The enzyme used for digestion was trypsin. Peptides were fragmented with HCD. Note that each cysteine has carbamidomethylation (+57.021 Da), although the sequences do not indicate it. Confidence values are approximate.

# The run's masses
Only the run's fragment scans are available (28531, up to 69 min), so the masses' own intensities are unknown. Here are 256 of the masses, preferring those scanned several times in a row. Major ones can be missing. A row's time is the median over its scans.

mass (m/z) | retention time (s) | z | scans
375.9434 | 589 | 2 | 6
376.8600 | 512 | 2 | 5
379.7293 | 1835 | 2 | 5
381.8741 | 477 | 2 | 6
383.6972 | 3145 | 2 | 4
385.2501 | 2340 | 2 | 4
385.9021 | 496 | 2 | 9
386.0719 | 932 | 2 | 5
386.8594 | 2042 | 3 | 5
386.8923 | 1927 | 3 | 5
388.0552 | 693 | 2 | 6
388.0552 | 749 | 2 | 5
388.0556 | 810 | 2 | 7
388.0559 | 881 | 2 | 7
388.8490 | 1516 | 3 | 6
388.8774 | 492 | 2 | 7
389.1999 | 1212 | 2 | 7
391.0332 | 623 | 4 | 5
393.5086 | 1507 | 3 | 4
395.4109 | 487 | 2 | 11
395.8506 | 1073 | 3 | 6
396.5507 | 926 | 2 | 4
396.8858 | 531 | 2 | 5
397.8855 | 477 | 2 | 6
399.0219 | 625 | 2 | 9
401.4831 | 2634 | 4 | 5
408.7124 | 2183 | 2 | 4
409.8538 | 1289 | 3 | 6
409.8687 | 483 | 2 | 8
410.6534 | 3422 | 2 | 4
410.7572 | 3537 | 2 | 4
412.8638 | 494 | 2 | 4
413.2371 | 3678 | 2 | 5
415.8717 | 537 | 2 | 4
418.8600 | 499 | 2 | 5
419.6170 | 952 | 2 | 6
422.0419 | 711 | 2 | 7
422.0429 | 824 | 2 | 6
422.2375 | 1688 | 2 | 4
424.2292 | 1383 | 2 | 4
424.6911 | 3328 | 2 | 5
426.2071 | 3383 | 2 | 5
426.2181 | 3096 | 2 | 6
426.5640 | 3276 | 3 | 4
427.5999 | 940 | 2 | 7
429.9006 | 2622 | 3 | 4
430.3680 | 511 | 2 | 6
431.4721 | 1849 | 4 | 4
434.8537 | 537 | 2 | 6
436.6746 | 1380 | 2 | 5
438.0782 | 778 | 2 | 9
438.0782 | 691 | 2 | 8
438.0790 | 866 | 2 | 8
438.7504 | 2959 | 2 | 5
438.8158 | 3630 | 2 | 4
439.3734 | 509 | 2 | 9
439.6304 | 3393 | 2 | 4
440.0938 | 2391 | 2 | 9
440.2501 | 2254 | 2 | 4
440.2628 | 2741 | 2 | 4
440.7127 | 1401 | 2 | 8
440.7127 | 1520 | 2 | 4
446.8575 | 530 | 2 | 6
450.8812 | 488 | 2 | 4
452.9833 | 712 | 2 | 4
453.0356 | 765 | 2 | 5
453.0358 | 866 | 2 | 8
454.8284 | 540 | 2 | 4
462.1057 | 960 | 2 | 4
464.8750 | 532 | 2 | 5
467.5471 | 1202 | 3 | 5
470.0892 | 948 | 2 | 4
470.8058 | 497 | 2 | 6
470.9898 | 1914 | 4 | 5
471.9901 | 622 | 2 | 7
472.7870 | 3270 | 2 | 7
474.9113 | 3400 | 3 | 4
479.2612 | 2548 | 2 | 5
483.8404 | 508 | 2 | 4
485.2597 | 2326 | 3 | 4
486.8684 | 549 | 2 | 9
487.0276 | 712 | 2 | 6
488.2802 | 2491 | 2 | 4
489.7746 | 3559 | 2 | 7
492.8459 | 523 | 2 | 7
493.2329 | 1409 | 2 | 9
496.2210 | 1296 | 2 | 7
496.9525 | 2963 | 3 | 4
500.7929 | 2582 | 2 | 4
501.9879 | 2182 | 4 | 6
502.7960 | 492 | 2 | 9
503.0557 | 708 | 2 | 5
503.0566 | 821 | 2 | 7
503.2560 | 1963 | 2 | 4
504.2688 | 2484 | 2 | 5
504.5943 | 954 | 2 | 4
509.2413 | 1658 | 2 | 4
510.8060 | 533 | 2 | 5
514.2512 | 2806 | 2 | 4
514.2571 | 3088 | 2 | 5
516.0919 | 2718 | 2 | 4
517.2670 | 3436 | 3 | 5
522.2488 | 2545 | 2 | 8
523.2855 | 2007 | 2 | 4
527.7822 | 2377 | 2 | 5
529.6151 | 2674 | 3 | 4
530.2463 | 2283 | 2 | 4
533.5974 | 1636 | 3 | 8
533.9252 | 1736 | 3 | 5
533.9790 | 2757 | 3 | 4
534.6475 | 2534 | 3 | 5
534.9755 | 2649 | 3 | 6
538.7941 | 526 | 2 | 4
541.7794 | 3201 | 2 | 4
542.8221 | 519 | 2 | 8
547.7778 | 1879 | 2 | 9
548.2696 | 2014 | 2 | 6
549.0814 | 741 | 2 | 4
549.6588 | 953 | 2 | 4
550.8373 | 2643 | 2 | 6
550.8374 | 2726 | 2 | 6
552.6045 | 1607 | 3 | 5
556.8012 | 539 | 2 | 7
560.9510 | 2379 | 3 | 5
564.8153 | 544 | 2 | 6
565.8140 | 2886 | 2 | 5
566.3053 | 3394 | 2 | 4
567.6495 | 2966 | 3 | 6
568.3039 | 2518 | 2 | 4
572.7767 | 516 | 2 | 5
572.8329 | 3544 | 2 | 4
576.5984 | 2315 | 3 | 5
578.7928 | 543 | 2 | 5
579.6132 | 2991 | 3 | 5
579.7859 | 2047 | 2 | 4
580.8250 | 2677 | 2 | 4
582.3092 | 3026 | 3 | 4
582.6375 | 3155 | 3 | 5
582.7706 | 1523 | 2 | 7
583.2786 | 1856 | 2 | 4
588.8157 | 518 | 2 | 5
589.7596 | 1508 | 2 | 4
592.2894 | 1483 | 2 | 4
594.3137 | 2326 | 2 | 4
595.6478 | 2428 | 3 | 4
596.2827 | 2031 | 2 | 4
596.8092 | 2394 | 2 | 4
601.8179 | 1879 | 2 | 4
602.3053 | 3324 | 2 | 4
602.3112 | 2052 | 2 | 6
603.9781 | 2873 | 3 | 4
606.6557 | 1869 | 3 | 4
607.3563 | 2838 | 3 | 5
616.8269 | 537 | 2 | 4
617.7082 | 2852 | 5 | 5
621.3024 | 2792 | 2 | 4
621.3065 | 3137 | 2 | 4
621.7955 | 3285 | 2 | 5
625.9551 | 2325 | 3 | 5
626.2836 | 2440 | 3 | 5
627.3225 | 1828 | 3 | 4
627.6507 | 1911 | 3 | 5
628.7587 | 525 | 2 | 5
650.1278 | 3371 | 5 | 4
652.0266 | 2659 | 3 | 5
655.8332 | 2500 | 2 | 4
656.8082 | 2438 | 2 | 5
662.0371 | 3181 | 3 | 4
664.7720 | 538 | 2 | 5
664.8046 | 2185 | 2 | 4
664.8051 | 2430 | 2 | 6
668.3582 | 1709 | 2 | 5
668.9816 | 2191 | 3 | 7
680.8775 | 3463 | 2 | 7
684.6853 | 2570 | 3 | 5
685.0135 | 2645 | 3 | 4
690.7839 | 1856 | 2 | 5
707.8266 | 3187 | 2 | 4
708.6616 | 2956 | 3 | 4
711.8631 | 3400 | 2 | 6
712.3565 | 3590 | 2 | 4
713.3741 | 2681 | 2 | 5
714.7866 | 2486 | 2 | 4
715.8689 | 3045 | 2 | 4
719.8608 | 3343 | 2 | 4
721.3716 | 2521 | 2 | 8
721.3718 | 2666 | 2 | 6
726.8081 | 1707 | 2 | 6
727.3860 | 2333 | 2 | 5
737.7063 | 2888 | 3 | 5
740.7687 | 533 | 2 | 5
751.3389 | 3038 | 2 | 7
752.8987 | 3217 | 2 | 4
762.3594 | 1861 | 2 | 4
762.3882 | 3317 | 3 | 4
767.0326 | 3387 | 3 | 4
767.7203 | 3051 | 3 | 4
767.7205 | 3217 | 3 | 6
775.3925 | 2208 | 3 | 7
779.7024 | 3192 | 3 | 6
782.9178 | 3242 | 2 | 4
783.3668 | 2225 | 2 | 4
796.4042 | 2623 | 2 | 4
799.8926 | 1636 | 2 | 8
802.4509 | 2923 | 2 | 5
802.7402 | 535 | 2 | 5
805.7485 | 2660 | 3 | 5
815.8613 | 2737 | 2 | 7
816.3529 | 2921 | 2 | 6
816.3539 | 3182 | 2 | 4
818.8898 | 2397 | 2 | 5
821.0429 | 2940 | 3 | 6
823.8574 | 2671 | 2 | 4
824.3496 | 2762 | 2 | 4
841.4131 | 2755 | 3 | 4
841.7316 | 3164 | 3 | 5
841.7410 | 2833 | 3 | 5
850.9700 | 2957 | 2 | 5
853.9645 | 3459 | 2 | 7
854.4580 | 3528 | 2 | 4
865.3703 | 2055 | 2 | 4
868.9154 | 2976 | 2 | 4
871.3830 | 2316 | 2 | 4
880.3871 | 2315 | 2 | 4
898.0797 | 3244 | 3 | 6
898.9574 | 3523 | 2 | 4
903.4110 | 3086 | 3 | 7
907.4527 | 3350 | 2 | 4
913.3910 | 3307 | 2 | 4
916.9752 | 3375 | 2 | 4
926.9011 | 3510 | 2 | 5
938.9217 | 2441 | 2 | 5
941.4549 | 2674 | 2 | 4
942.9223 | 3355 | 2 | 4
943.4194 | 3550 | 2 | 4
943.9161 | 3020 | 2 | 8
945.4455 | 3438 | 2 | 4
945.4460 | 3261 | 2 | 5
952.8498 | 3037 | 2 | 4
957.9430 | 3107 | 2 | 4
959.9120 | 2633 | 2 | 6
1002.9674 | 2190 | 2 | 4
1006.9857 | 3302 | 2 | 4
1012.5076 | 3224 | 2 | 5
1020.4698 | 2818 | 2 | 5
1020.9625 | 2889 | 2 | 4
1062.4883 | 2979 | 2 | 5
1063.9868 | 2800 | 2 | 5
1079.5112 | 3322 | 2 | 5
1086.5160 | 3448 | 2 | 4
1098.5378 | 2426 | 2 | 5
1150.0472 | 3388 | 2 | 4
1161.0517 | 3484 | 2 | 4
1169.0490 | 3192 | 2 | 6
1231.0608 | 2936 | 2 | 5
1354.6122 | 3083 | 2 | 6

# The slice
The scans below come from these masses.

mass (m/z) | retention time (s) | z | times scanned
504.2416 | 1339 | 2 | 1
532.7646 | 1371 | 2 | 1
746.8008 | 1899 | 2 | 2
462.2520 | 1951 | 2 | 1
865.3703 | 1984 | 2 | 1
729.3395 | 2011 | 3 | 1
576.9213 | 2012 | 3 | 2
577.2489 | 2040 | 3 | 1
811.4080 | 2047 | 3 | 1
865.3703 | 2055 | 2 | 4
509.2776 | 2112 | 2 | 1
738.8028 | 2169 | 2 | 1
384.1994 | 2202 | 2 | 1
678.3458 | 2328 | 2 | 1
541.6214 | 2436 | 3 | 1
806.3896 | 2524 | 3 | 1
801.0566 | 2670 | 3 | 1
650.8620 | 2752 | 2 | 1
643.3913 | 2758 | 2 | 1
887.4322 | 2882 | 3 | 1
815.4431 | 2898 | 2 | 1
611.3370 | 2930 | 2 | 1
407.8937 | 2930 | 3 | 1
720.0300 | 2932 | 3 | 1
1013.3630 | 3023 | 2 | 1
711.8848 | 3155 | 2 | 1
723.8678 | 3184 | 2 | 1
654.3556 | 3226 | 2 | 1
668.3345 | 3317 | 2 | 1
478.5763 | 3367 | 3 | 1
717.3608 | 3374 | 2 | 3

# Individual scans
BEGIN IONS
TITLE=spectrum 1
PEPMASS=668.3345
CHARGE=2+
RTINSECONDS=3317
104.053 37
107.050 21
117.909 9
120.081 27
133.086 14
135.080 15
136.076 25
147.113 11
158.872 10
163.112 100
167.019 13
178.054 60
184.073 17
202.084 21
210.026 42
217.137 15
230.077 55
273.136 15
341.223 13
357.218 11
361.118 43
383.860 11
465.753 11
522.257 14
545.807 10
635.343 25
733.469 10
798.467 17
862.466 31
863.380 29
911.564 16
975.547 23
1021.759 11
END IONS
Fragment ions:
  147.113 y1 +K
  522.257 y4 +M[Oxidation]EV
  635.343 y5 +L
  862.466 y7 +NI
  975.547 y8 +I
  230.077 b2 +ND
  361.118 b3 +M
  357.218 y3-H2O
  798.467 y7-CH4SO
  202.084 a2
  104.053 imm(M)
Leading candidate: NDMINILM[Oxidation]EVK - confident

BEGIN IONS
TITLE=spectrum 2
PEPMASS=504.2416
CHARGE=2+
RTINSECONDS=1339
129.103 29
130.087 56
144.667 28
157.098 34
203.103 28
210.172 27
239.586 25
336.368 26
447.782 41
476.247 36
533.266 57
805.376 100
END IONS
Fragment ions:
  476.247 y6
  533.266 y7 +G
  805.376 y10 +SNA
  203.103 b2 +TT
  129.103 y1-H2O
  130.087 y1-NH3
Leading candidate: TTSNAGAGSGGK - fairly confident

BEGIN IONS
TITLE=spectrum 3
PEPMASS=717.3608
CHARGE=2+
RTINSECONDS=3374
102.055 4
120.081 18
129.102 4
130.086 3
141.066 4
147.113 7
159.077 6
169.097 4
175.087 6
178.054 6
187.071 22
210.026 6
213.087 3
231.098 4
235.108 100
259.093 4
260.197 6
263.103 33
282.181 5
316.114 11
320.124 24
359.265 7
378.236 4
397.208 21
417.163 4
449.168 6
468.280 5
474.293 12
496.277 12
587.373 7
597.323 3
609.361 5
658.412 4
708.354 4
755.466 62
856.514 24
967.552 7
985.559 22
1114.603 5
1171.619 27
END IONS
Fragment ions:
  147.113 y1 +K
  260.197 y2 +L
  359.265 y3 +V
  474.293 y4 +D
  587.373 y5 +L
  658.412 y6 +A
  755.466 y7 +P
  378.236 y7^2
  856.514 y8 +T
  985.559 y9 +E
  1114.603 y10 +E
  1171.619 y11 +G
  263.103 b2 +DF
  320.124 b3 +G
  449.168 b4 +E
  129.102 y1-H2O
  130.086 y1-NH3
  967.552 y9-H2O
  235.108 a2
  708.354 prec-H2O^2
  159.077 internal GE-CO
  169.097 internal PA
  187.071 internal GE
  213.087 internal ET-H2O
  231.098 internal ET
  259.093 internal EE
  282.181 internal PAL
  316.114 internal GEE
  397.208 internal PALD
  417.163 internal GEET
  496.277 internal PALDV
  609.361 internal PALDVL
  102.055 imm(E)
  120.081 imm(F)
Leading candidate: DFGEETPALDVLK - confident

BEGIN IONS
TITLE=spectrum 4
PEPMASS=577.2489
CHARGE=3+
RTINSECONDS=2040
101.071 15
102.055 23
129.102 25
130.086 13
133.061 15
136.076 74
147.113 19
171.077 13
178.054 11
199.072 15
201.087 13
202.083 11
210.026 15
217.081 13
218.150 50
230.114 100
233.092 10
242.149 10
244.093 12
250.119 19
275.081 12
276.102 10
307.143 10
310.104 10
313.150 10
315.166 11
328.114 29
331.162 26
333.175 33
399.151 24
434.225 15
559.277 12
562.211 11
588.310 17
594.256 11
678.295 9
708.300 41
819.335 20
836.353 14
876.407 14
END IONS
Fragment ions:
  147.113 y1 +K
  218.150 y2 +A
  333.175 y3 +N[Deamidated]
  434.225 y4 +T
  594.256 y5 +C
  708.300 y6 +N
  836.353 y7 +Q
  217.081 b2 +ES
  129.102 y1-H2O
  130.086 y1-NH3
  315.166 y3-H2O
  819.335 y7-NH3
  199.072 b2-H2O
  328.114 b3-H2O
  399.151 b4-H2O
  562.211 b5-H2O
  102.055 a1
  201.087 internal EA
  202.083 internal SN
  242.149 internal LQ
  275.081 internal NC
  101.071 imm(Q)
  136.076 imm(Y)
Leading candidate: ESEAYSNLQNCTN[Deamidated]AK - confident

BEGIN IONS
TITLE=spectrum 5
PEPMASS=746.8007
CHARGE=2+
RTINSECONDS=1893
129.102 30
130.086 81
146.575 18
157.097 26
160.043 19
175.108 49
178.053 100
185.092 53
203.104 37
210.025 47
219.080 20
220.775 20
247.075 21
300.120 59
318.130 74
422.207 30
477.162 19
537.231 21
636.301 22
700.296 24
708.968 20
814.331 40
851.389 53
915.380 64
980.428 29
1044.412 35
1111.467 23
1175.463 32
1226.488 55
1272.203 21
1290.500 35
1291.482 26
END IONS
Fragment ions:
  422.207 y4
  537.231 y5 +D
  700.296 y6 +Y
  814.331 y7 +N
  915.380 y8 +T
  1044.412 y9 +E
  1175.463 y10 +M
  1290.500 y11 +D
  203.104 b2 +TT
  318.130 b3 +D
  129.102 y1-H2O
  130.086 y1-NH3
  636.301 y6-CH4SO
  851.389 y8-CH4SO
  980.428 y9-CH4SO
  1111.467 y10-CH4SO
  1226.488 y11-CH4SO
  185.092 b2-H2O
  300.120 b3-H2O
  175.108 a2
  219.080 internal DM-CO
  247.075 internal DM
  477.162 internal TDME
Leading candidate: TTDMETNYDM[Oxidation]GAK - confident

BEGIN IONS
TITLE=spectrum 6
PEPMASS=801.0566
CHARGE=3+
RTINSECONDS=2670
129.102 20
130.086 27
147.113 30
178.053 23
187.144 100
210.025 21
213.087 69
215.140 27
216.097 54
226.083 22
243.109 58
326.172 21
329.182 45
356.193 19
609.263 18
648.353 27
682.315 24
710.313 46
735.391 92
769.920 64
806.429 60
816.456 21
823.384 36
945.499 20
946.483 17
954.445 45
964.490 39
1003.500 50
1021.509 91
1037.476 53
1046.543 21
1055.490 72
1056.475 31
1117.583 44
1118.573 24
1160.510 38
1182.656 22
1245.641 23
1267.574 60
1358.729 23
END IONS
Fragment ions:
  147.113 y1 +K
  648.353 y6
  735.391 y7 +S
  806.429 y8 +A
  964.490 y10 +GT
  1021.509 y11 +G
  215.140 b2 +TI
  329.182 b3 +N
  710.313 b6 +EDH
  823.384 b7 +I
  954.445 b8 +M
  1055.490 b9 +T
  1267.574 b11 +PD
  129.102 y1-H2O
  130.086 y1-NH3
  946.483 y10-H2O
  1003.500 y11-H2O
  1117.583 y12-NH3
  1037.476 b9-H2O
  682.315 b12-NH3^2
  187.144 a2
  213.087 internal PD
  216.097 internal GGT
  326.172 internal PDL
Leading candidate: TINEDHIMTPDLGGTASSTDVVK - confident

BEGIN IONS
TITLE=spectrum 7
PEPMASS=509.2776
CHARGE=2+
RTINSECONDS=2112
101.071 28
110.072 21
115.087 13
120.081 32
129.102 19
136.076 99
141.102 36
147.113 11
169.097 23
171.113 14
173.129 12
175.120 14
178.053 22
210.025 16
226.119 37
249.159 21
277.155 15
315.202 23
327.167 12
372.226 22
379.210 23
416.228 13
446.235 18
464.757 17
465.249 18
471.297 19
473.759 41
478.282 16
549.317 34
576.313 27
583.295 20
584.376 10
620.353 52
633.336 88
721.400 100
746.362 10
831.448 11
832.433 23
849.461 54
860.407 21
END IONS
Fragment ions:
  175.120 y1 +R
  379.210 y3 +GF
  478.282 y4 +V
  549.317 y5 +A
  620.353 y6 +A
  721.400 y7 +T
  849.461 y8 +Q
  473.759 y9^2 +P
  169.097 b2 +AP
  831.448 y8-H2O
  832.433 y8-NH3
  416.228 y8-H2O^2
  464.757 y9-H2O^2
  465.249 y9-NH3^2
  141.102 a2
  171.113 internal AV
  226.119 internal PQ
  327.167 internal PQT
  101.071 imm(Q)
  120.081 imm(F)
Leading candidate: APQTAAVGFR - confident

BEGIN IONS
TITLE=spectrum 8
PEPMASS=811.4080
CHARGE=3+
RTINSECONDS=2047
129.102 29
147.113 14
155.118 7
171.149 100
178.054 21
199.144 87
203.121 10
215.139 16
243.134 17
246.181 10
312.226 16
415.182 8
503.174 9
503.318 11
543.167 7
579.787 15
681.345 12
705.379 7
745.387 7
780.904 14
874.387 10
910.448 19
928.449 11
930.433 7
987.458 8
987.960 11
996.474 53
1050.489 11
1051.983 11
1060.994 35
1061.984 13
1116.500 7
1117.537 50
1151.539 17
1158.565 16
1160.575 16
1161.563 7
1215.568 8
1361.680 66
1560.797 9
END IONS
Fragment ions:
  147.113 y1 +K
  246.181 y2 +V
  503.318 y4 +KE
  705.379 y6 +SD
  1050.489 y9 +SEE
  1151.539 y10 +T
  1361.680 y12 +PI
  681.345 y12^2
  745.387 y13^2 +K
  1560.797 y14 +A
  780.904 y14^2
  910.448 y17^2 +SGD
  996.474 y19^2 +GD
  1060.994 y20^2 +E
  1117.537 y21^2 +L
  199.144 b2 +VV
  312.226 b3 +L
  129.102 y1-H2O
  987.458 y19-H2O^2
  987.960 y19-NH3^2
  1051.983 y20-H2O^2
  1158.565 y22-NH3^2
  171.149 a2
  215.139 internal IT
  243.134 internal LE
  415.182 internal LEGD
Leading candidate: VVLEGDSGDAKPITSEESDKEVK - confident

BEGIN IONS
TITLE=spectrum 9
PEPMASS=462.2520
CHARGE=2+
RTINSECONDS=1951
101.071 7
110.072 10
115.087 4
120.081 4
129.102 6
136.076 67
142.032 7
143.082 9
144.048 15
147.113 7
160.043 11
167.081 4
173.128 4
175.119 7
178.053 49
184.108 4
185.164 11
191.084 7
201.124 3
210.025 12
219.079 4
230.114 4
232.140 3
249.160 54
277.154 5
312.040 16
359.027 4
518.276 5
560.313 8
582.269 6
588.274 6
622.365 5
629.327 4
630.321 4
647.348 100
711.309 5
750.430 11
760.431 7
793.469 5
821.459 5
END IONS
Fragment ions:
  175.119 y1 +R
  232.140 y2 +G
  560.313 y5 +SQI
  647.348 y6 +S
  760.431 y7 +I
  277.154 b2 +YI
  630.321 y6-NH3
  249.160 a2
  173.128 internal IS-CO
  201.124 internal IS
  101.071 imm(Q)
  136.076 imm(Y)
Leading candidate: YISSQIGR - confident

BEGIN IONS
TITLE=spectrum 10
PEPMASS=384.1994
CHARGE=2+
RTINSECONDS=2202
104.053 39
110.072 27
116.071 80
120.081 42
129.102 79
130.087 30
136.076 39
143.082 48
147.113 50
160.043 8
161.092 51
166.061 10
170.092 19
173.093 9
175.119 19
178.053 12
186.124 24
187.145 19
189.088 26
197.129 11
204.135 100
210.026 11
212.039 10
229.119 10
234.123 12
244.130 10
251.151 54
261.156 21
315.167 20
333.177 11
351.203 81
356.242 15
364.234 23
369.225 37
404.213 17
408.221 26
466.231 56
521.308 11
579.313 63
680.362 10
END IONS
Fragment ions:
  147.113 y1 +K
  204.135 y2 +G
  351.203 y3 +F
  466.231 y4 +D
  579.313 y5 +L
  680.362 y6 +T
  189.088 b2 +ST
  129.102 y1-H2O
  130.087 y1-NH3
  186.124 y2-H2O
  161.092 a2
  229.119 internal LD
  120.081 imm(F)
Leading candidate: STLDFGK - confident

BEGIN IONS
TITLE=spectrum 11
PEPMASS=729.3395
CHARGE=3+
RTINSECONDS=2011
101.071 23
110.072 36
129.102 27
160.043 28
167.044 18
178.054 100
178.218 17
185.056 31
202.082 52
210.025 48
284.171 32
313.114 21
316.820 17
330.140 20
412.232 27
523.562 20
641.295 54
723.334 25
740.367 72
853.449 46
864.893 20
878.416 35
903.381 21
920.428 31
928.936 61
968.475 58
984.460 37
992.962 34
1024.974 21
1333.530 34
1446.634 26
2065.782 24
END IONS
Fragment ions:
  284.171 y2 +HK
  412.232 y3 +Q
  641.295 y5 +ND
  740.367 y6 +V
  853.449 y7 +I
  968.475 y8 +D
  878.416 y14^2
  928.936 y15^2 +T
  992.962 y16^2 +Q
  202.082 b2 +SN
  330.140 b3 +Q
  1446.634 b12
  129.102 y1-H2O
  920.428 y15-NH3^2
  984.460 y16-NH3^2
  185.056 b2-NH3
  313.114 b3-NH3
  723.334 prec-H2O^3
  101.071 imm(Q)
  110.072 imm(H)
Leading candidate: SNQTCRPTCLDIVNDQHK - confident

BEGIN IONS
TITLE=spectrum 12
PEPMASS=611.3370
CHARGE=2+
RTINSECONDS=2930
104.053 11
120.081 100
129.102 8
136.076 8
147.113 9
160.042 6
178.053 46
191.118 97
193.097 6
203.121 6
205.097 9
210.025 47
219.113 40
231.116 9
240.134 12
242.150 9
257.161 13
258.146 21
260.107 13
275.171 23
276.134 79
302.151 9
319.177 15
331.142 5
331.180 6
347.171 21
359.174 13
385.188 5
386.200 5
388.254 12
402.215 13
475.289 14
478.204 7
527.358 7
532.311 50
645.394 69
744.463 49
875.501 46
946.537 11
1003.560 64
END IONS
Fragment ions:
  147.113 y1 +K
  275.171 y2 +Q
  388.254 y3 +I
  475.289 y4 +S
  532.311 y5 +G
  645.394 y6 +I
  744.463 y7 +V
  875.501 y8 +M
  946.537 y9 +A
  1003.560 y10 +G
  219.113 b2 +AF
  276.134 b3 +G
  347.171 b4 +A
  129.102 y1-H2O
  257.161 y2-H2O
  258.146 y2-NH3
  191.118 a2
  319.177 a4
  203.121 internal MV-CO
  205.097 internal FG
  231.116 internal MV
  242.150 internal IQ
  260.107 internal GAM
  302.151 internal AMV
  359.174 internal GAMV
  104.053 imm(M)
  120.081 imm(F)
Leading candidate: AFGAMVIGSIQK - confident

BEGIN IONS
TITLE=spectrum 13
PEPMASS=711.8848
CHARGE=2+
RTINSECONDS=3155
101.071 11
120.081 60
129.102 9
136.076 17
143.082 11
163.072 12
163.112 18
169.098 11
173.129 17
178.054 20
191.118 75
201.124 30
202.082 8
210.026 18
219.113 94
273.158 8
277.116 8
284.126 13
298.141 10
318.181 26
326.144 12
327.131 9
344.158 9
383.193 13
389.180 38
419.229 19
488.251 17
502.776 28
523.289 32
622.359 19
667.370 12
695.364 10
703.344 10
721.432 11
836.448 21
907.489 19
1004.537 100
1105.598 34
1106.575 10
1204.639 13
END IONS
Fragment ions:
  523.289 y5
  622.359 y6 +V
  721.432 y7 +V
  836.448 y8 +D
  907.489 y9 +A
  1004.537 y10 +P
  502.776 y10^2
  1105.598 y11 +T
  1204.639 y12 +V
  219.113 b2 +AF
  318.181 b3 +V
  419.229 b4 +T
  129.102 y1-H2O
  667.370 y13-H2O^2
  191.118 a2
  169.098 internal PA
  173.129 internal VT-CO
  201.124 internal VT
  284.126 internal PAD
  383.193 internal PADV
  120.081 imm(F)
  136.076 imm(Y)
Leading candidate: AFVTPADVVGGVYK - confident

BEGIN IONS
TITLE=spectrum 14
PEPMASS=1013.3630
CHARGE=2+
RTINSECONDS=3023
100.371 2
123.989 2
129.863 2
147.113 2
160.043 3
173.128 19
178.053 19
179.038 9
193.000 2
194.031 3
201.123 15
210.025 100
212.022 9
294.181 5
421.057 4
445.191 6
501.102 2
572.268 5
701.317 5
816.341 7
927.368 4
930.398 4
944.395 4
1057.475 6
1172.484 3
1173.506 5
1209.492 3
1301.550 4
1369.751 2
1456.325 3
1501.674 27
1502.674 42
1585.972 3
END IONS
Fragment ions: no assignments
Leading candidate: no peptide assigned

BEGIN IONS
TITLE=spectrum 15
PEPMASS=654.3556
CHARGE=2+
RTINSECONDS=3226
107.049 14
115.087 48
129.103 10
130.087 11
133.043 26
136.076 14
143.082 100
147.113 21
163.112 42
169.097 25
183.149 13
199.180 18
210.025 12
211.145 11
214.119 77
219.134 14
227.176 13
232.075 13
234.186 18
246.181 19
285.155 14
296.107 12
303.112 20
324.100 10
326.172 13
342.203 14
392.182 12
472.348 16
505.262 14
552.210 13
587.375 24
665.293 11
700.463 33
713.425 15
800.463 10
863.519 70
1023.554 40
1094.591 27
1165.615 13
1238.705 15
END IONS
Fragment ions:
  147.113 y1 +K
  246.181 y2 +V
  472.348 y4 +LI
  587.375 y5 +D
  700.463 y6 +I
  863.519 y7 +Y
  1023.554 y8 +C
  1094.591 y9 +A
  1165.615 y10 +A
  143.082 b2 +AA
  214.119 b3 +A
  285.155 b4 +A
  129.103 y1-H2O
  130.087 y1-NH3
  115.087 a2
  199.180 internal LI-CO
  227.176 internal LI
  232.075 internal AC
  296.107 internal CY-CO
  303.112 internal AAC
  324.100 internal CY
  342.203 internal IDL
  392.182 internal YID
  505.262 internal YIDL
  552.210 internal CYID
  133.043 imm(C(cam))
  136.076 imm(Y)
Leading candidate: AAAACYIDLIVK - confident

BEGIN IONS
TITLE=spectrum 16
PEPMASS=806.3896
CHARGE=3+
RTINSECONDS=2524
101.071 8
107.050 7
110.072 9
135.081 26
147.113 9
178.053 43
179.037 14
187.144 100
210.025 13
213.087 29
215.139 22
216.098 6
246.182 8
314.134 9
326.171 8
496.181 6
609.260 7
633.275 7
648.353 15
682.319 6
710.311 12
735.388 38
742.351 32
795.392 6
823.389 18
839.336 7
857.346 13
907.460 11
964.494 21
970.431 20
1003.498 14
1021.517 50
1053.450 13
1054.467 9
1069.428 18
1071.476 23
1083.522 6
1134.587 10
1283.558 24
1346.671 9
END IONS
Relative to scan 6, the neutral mass is about 16.00 Da heavier. The peaks in common include scan 6's b2, b6, b7, y1, y6, y7, y10 and y11. Shifted by that mass: scan 6's b8 to 970.431, b9 to 1071.476, b11 to 1283.558.
Fragment ions:
  147.113 y1 +K
  246.182 y2 +V
  648.353 y6
  735.388 y7 +S
  964.494 y10 +GTA
  1021.517 y11 +G
  1134.587 y12 +L
  1346.671 y14 +PD
  215.139 b2 +TI
  710.311 b6
  823.389 b7 +I
  970.431 b8 +M[Oxidation]
  1071.476 b9 +T
  1283.558 b11 +PD
  1003.498 y11-H2O
  633.275 b11-H2O^2
  187.144 a2
  682.319 a6
  213.087 internal PD
  216.098 internal GGT
  314.134 internal TPD
  326.171 internal PDL
  496.181 internal NEDH
  110.072 imm(H)
Leading candidate: TINEDHIM[Oxidation]TPDLGGTASSTDVVK - confident

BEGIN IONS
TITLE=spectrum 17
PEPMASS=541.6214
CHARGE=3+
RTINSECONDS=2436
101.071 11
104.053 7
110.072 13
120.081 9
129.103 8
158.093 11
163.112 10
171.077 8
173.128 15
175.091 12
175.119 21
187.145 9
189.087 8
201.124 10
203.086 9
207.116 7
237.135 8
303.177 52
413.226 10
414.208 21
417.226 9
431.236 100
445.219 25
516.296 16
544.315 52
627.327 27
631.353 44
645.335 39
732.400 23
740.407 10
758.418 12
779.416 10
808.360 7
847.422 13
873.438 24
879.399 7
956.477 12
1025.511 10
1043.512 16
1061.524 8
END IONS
Fragment ions:
  175.119 y1 +R
  303.177 y3 +GA
  431.236 y4 +Q
  544.315 y5 +L
  631.353 y6 +S
  732.400 y7 +T
  847.422 y8 +D
  158.093 y1-NH3
  413.226 y4-H2O
  414.208 y4-NH3
  445.219 b4-H2O
  645.335 b6-H2O
  758.418 b7-H2O
  873.438 b8-H2O
  1061.524 b10-H2O
  171.077 internal TS-H2O
  173.128 internal VT-CO
  189.087 internal TS
  201.124 internal VT
  237.135 internal VH
  101.071 imm(Q)
  110.072 imm(H)
Leading candidate: EPVHVTLDTSLQGAR - confident

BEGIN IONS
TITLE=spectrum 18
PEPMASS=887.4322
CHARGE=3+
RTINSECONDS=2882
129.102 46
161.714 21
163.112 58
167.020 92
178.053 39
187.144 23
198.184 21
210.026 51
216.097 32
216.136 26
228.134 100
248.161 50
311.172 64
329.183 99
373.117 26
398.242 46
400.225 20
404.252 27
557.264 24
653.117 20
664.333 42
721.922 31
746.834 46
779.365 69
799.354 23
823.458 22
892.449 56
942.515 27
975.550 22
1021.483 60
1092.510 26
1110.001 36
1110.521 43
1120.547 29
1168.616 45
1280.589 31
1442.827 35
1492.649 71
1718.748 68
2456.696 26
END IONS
Fragment ions:
  248.161 y2 +TK
  404.252 y4 +GV
  664.333 y6 +ME
  779.365 y7 +D
  892.449 y8 +I
  1021.483 y9 +E
  1120.547 y10 +V
  1280.589 y11 +C
  1492.649 y13 +PD
  746.834 y13^2
  1718.748 y15 +PE
  1110.001 y20^2
  228.134 b2 +IN
  329.183 b3 +T
  942.515 b9
  1168.616 b11 +PE
  129.102 y1-H2O
  311.172 b3-H2O
  216.097 internal NT
  216.136 internal SK
  373.117 internal PDC
Leading candidate: INTLAVSKDPEPDCVEIDMEGVTK - confident

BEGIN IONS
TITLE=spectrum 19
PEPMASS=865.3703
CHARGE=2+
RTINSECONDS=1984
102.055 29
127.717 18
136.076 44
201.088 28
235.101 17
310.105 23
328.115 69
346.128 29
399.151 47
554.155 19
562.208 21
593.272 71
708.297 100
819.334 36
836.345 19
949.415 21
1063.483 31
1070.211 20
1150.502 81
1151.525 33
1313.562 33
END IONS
Fragment ions:
  593.272 y5
  708.297 y6 +N[Deamidated]
  836.345 y7 +Q
  1063.483 y9 +NL
  1150.502 y10 +S
  1313.562 y11 +Y
  346.128 b3 +ESE
  819.334 y7-NH3
  328.115 b3-H2O
  399.151 b4-H2O
  562.208 b5-H2O
  102.055 a1
  201.088 internal EA
  136.076 imm(Y)
Leading candidate: ESEAYSNLQN[Deamidated]CTNAK - fairly confident

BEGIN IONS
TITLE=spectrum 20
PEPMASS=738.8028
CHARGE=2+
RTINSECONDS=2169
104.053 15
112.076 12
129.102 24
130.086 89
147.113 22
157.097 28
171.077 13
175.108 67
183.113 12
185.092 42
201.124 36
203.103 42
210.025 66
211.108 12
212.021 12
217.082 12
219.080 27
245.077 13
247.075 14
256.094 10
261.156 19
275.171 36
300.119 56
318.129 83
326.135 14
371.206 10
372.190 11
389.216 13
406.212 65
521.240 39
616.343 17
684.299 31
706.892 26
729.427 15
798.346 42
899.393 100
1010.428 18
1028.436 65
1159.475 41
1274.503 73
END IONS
Against scan 5, the neutral mass is about 16.00 Da lighter. Recurring here: scan 5's b2 and b3. Shifted by that mass: that scan's y4 to 406.212, y5 to 521.240, y6 to 684.299, y7 to 798.346, y8 to 899.393.
Fragment ions:
  147.113 y1 +K
  275.171 y3 +GA
  406.212 y4 +M
  521.240 y5 +D
  684.299 y6 +Y
  798.346 y7 +N
  899.393 y8 +T
  1028.436 y9 +E
  1159.475 y10 +M
  1274.503 y11 +D
  203.103 b2 +TT
  318.129 b3 +D
  129.102 y1-H2O
  130.086 y1-NH3
  201.124 y2-NH3
  1010.428 y9-H2O
  185.092 b2-H2O
  300.119 b3-H2O
  175.108 a2
  217.082 internal TD
  219.080 internal DM-CO
  247.075 internal DM
  104.053 imm(M)
Leading candidate: TTDMETNYDMGAK - confident

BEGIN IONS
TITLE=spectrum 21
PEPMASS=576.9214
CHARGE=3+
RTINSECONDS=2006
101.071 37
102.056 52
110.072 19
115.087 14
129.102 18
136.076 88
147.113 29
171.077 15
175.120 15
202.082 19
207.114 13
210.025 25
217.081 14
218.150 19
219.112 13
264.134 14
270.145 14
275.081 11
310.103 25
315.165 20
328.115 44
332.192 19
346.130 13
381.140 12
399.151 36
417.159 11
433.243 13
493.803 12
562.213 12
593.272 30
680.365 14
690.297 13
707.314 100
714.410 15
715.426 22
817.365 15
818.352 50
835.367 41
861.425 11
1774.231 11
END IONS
Compared with scan 4, the neutral mass is about 0.98 Da lighter. The peaks in common include that scan's b2, y1 and y2. Shifted by that mass: that scan's y3 to 332.192, y4 to 433.243, y5 to 593.272, y6 to 707.314, y7 to 835.367.
Fragment ions:
  147.113 y1 +K
  218.150 y2 +A
  332.192 y3 +N
  433.243 y4 +T
  593.272 y5 +C
  707.314 y6 +N
  835.367 y7 +Q
  217.081 b2 +ES
  346.130 b3 +E
  417.159 b4 +A
  129.102 y1-H2O
  315.165 y3-NH3
  690.297 y6-NH3
  817.365 y7-H2O
  818.352 y7-NH3
  328.115 b3-H2O
  399.151 b4-H2O
  562.213 b5-H2O
  102.056 a1
  202.082 internal SN
  275.081 internal NC
  101.071 imm(Q)
  136.076 imm(Y)
Leading candidate: ESEAYSNLQNCTNAK - confident

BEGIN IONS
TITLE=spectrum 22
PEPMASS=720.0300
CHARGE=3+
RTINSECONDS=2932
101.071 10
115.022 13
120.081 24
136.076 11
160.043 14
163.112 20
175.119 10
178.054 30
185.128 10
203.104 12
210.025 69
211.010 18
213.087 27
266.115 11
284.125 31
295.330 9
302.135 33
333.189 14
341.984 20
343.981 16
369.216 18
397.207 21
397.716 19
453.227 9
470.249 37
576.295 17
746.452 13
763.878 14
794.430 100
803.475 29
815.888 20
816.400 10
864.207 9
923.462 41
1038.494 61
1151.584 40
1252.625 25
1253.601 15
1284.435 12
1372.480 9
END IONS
Fragment ions:
  175.119 y1 +R
  333.189 y3 +AS
  470.249 y4 +H
  794.430 y7 +PQV
  397.716 y7^2
  923.462 y8 +E
  1038.494 y9 +D
  1151.584 y10 +L
  576.295 y10^2
  1252.625 y11 +T
  815.888 y15^2
  302.135 b3 +ETA
  453.227 y4-NH3
  213.087 b2-H2O
  284.125 b3-H2O
  397.207 b4-H2O
  203.104 a2
  185.128 internal AL
  101.071 imm(Q)
  120.081 imm(F)
Leading candidate: ETALLSSGFTLDEPQVHASR - confident

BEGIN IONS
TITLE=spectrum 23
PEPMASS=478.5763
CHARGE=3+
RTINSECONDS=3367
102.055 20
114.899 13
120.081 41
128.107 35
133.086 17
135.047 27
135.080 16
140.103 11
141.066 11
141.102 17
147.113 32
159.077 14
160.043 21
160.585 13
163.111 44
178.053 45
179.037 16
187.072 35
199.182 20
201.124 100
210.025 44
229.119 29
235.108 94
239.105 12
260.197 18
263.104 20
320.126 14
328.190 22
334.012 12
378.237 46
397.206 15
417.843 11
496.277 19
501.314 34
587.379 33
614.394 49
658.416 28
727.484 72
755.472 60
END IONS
Same neutral mass as scan 3, at another charge and at about the same time. Recurring here: scan 3's b2, b3, y1, y2, y5, y6, y7 and y7^2.
Fragment ions:
  147.113 y1 +K
  260.197 y2 +L
  587.379 y5 +LDV
  658.416 y6 +A
  755.472 y7 +P
  378.237 y7^2
  263.104 b2 +DF
  320.126 b3 +G
  235.108 a2
  328.190 internal LDV
  397.206 internal PALD
  496.277 internal PALDV
  102.055 imm(E)
  120.081 imm(F)
Leading candidate: DFGEETPALDVLK - confident

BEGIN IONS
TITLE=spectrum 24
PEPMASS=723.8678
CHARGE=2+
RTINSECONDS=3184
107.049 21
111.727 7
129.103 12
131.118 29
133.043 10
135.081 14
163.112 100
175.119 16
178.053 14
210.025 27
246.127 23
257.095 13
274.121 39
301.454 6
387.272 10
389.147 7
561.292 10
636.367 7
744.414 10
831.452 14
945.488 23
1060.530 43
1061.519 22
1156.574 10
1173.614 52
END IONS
Fragment ions:
  175.119 y1 +R
  387.272 y3 +VL
  744.414 y6 +ELD
  831.452 y7 +S
  945.488 y8 +N
  1060.530 y9 +D
  1173.614 y10 +L
  274.121 b2 +LC
  1156.574 y10-NH3
  246.127 a2
  389.147 internal CLD
  133.043 imm(C(cam))
Leading candidate: LCLDNSELDVLR - confident

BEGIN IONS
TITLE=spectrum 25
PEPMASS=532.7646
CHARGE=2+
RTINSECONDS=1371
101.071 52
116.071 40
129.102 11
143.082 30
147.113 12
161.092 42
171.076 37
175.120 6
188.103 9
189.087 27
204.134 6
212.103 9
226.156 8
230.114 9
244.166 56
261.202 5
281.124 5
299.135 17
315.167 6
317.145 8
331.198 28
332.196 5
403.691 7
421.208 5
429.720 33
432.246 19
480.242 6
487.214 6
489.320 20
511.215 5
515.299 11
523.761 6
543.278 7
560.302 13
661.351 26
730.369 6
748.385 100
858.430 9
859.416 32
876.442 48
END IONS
Fragment ions: no assignments
Leading candidate: not identified

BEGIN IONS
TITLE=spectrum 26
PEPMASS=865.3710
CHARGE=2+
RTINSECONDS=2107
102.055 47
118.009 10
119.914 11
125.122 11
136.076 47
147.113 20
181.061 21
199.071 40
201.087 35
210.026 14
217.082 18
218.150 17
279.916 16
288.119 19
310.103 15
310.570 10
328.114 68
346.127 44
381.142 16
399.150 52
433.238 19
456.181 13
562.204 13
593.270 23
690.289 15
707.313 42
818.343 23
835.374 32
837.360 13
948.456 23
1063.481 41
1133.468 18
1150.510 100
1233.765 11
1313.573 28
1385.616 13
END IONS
The same precursor as scan 19, but 2 min later. A modification may sit on another residue here, which would move the fragments between the two sites. Shared peaks include scan 19's b3, y5, y9, y10 and y11.
Fragment ions:
  147.113 y1 +K
  218.150 y2 +A
  433.238 y4 +TN
  593.270 y5 +C
  707.313 y6 +N
  835.374 y7 +Q
  948.456 y8 +L
  1063.481 y9 +N[Deamidated]
  1150.510 y10 +S
  1313.573 y11 +Y
  217.082 b2 +ES
  346.127 b3 +E
  690.289 y6-NH3
  818.343 y7-NH3
  199.071 b2-H2O
  328.114 b3-H2O
  399.150 b4-H2O
  102.055 a1
  201.087 internal EA
  288.119 internal SEA
  136.076 imm(Y)
Leading candidate: ESEAYSN[Deamidated]LQNCTNAK - confident

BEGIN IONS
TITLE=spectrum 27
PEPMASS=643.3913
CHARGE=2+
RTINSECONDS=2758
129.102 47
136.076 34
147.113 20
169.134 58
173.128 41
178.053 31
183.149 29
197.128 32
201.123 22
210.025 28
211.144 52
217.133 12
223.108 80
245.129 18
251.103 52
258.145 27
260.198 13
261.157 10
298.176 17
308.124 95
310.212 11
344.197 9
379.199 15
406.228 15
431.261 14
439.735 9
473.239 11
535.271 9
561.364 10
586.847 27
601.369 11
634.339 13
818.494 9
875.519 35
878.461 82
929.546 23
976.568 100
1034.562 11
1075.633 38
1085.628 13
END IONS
Fragment ions:
  147.113 y1 +K
  260.198 y2 +L
  561.364 y5 +TTV
  818.494 y8 +SAV
  875.519 y9 +G
  976.568 y10 +T
  1075.633 y11 +V
  586.847 y12^2 +P
  211.144 b2 +LP
  310.212 b3 +V
  129.102 y1-H2O
  183.149 a2
  258.145 internal VTG
  298.176 internal PVT
Leading candidate: LPVTGSAVTTVLK - confident

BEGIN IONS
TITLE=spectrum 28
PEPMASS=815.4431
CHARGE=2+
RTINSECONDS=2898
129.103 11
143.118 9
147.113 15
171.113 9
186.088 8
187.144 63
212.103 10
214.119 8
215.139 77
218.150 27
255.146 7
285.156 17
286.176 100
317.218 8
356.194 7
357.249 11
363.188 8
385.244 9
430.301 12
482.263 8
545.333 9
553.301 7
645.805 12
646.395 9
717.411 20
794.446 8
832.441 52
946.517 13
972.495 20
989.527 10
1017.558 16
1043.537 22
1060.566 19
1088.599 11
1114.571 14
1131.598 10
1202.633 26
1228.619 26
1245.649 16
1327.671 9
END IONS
Fragment ions:
  147.113 y1 +K
  218.150 y2 +A
  317.218 y3 +V
  430.301 y4 +L
  545.333 y5 +D
  717.411 y7 +AT
  832.441 y8 +D
  989.527 y9 +R[Deamidated]
  1060.566 y10 +A
  1131.598 y11 +A
  1245.649 y12 +N
  215.139 b2 +TL
  286.176 b3 +A
  385.244 b4 +V
  129.103 y1-H2O
  972.495 y9-NH3
  1043.537 y10-NH3
  1114.571 y11-NH3
  1228.619 y12-NH3
  1327.671 y13-NH3
  482.263 b5-NH3
  553.301 b6-NH3
  187.144 a2
  357.249 a4
  143.118 internal AV-CO
  171.113 internal AV
  186.088 internal NA
  214.119 internal VN
  285.156 internal AVN
  356.194 internal AVNA
Leading candidate: TLAVNAAR[Deamidated]DATDLVAK - fairly confident

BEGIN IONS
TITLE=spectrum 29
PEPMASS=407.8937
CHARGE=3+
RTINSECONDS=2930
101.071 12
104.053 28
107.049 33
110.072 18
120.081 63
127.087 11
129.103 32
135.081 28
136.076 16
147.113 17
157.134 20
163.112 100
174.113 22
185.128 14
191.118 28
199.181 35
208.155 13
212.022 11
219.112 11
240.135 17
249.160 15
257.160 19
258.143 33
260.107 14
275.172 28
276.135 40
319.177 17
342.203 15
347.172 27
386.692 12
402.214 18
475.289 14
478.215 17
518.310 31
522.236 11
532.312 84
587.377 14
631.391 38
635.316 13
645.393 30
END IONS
The same neutral mass as scan 12, at another charge and at about the same time. Recurring here: scan 12's b2, b3, b4, y1, y2, y4, y5 and y6.
Fragment ions:
  147.113 y1 +K
  275.172 y2 +Q
  475.289 y4 +SI
  532.312 y5 +G
  645.393 y6 +I
  219.112 b2 +AF
  276.135 b3 +G
  347.172 b4 +A
  478.215 b5 +M
  129.103 y1-H2O
  257.160 y2-H2O
  258.143 y2-NH3
  191.118 a2
  319.177 a4
  402.214 prec-NH3^3
  260.107 internal GAM
  101.071 imm(Q)
  104.053 imm(M)
  120.081 imm(F)
Leading candidate: AFGAMVIGSIQK - confident

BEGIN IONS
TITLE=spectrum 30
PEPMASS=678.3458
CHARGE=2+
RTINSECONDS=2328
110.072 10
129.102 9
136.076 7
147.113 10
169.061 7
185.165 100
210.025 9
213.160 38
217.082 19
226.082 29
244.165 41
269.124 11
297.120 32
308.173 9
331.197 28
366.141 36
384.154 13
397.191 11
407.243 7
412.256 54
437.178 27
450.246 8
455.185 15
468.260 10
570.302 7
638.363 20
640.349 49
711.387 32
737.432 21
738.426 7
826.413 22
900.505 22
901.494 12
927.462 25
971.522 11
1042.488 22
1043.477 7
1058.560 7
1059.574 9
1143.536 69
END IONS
Fragment ions:
  147.113 y1 +K
  244.165 y2 +P
  412.256 y4 +PA
  640.349 y6 +PM
  711.387 y7 +A
  826.413 y8 +D
  927.462 y9 +T
  1042.488 y10 +D
  1143.536 y11 +T
  213.160 b2 +LV
  129.102 y1-H2O
  185.165 a2
  217.082 internal TD
  397.191 internal APMP
Leading candidate: LVTDTDAPMPAPK - confident

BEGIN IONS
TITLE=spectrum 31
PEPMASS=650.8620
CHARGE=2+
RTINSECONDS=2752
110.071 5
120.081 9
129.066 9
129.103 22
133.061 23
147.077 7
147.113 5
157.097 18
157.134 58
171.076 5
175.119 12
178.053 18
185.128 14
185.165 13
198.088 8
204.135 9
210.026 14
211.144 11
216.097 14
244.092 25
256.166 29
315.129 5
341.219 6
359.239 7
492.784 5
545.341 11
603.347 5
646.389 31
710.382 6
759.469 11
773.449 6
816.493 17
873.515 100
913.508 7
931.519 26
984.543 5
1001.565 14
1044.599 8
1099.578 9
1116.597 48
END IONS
Fragment ions: no assignments
Leading candidate: no reliable match
Seems to contain ions of: GVVIGTGLNTAIGK [z=2] - y1 147.113, b2 157.097, y2 204.135, b3 256.166, y6 603.347, y8 773.449, y10 931.519, y11 1044.599

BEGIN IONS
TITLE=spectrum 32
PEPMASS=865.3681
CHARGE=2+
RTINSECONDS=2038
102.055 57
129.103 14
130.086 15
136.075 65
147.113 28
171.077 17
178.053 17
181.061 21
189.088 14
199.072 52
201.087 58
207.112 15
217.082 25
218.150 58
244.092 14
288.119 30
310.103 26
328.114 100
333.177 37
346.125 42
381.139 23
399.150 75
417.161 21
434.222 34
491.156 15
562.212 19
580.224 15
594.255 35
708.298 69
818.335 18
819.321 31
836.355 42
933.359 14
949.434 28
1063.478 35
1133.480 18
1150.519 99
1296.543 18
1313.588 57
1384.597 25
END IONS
Same neutral mass as scan 4, at another charge and at about the same time. The peaks in common include scan 4's b2, y1, y2, y3, y4, y5, y6 and y7.
Fragment ions:
  147.113 y1 +K
  218.150 y2 +A
  333.177 y3 +N[Deamidated]
  434.222 y4 +T
  594.255 y5 +C
  708.298 y6 +N
  836.355 y7 +Q
  949.434 y8 +L
  1063.478 y9 +N
  1150.519 y10 +S
  1313.588 y11 +Y
  1384.597 y12 +A
  217.082 b2 +ES
  346.125 b3 +E
  417.161 b4 +A
  580.224 b5 +Y
  129.103 y1-H2O
  130.086 y1-NH3
  818.335 y7-H2O
  819.321 y7-NH3
  1133.480 y10-NH3
  1296.543 y11-NH3
  199.072 b2-H2O
  328.114 b3-H2O
  399.150 b4-H2O
  562.212 b5-H2O
  102.055 a1
  189.088 a2
  201.087 internal EA
  288.119 internal SEA
  491.156 internal NCTN[Deamidated]
  136.075 imm(Y)
Leading candidate: ESEAYSNLQNCTN[Deamidated]AK - confident

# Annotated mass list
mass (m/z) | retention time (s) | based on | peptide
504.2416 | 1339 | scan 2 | TTSNAGAGSGGK
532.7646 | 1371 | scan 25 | not assigned
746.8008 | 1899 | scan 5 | TTDMETNYDM[Oxidation]GAK
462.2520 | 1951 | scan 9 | YISSQIGR
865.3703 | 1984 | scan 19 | ESEAYSNLQN[Deamidated]CTNAK
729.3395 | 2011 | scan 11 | SNQTCRPTCLDIVNDQHK
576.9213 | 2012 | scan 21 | ESEAYSNLQNCTNAK
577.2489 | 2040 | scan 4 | ESEAYSNLQNCTN[Deamidated]AK
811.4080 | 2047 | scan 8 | VVLEGDSGDAKPITSEESDKEVK
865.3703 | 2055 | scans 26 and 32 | ESEAYSN[Deamidated]LQNCTNAK
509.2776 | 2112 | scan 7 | APQTAAVGFR
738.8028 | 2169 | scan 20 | TTDMETNYDMGAK
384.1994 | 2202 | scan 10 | STLDFGK
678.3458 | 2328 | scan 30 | LVTDTDAPMPAPK
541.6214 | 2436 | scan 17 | EPVHVTLDTSLQGAR
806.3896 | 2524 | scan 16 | TINEDHIM[Oxidation]TPDLGGTASSTDVVK
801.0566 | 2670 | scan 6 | TINEDHIMTPDLGGTASSTDVVK
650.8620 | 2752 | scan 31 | not assigned
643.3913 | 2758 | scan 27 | LPVTGSAVTTVLK
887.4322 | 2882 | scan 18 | INTLAVSKDPEPDCVEIDMEGVTK
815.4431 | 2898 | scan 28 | TLAVNAAR[Deamidated]DATDLVAK
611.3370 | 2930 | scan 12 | AFGAMVIGSIQK
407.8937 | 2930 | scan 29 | AFGAMVIGSIQK
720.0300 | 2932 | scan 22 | ETALLSSGFTLDEPQVHASR
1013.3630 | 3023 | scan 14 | not assigned
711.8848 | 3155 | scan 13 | AFVTPADVVGGVYK
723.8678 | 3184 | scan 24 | LCLDNSELDVLR
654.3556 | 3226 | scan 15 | AAAACYIDLIVK
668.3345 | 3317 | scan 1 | NDMINILM[Oxidation]EVK
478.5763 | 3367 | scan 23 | DFGEETPALDVLK
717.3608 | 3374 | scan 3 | DFGEETPALDVLK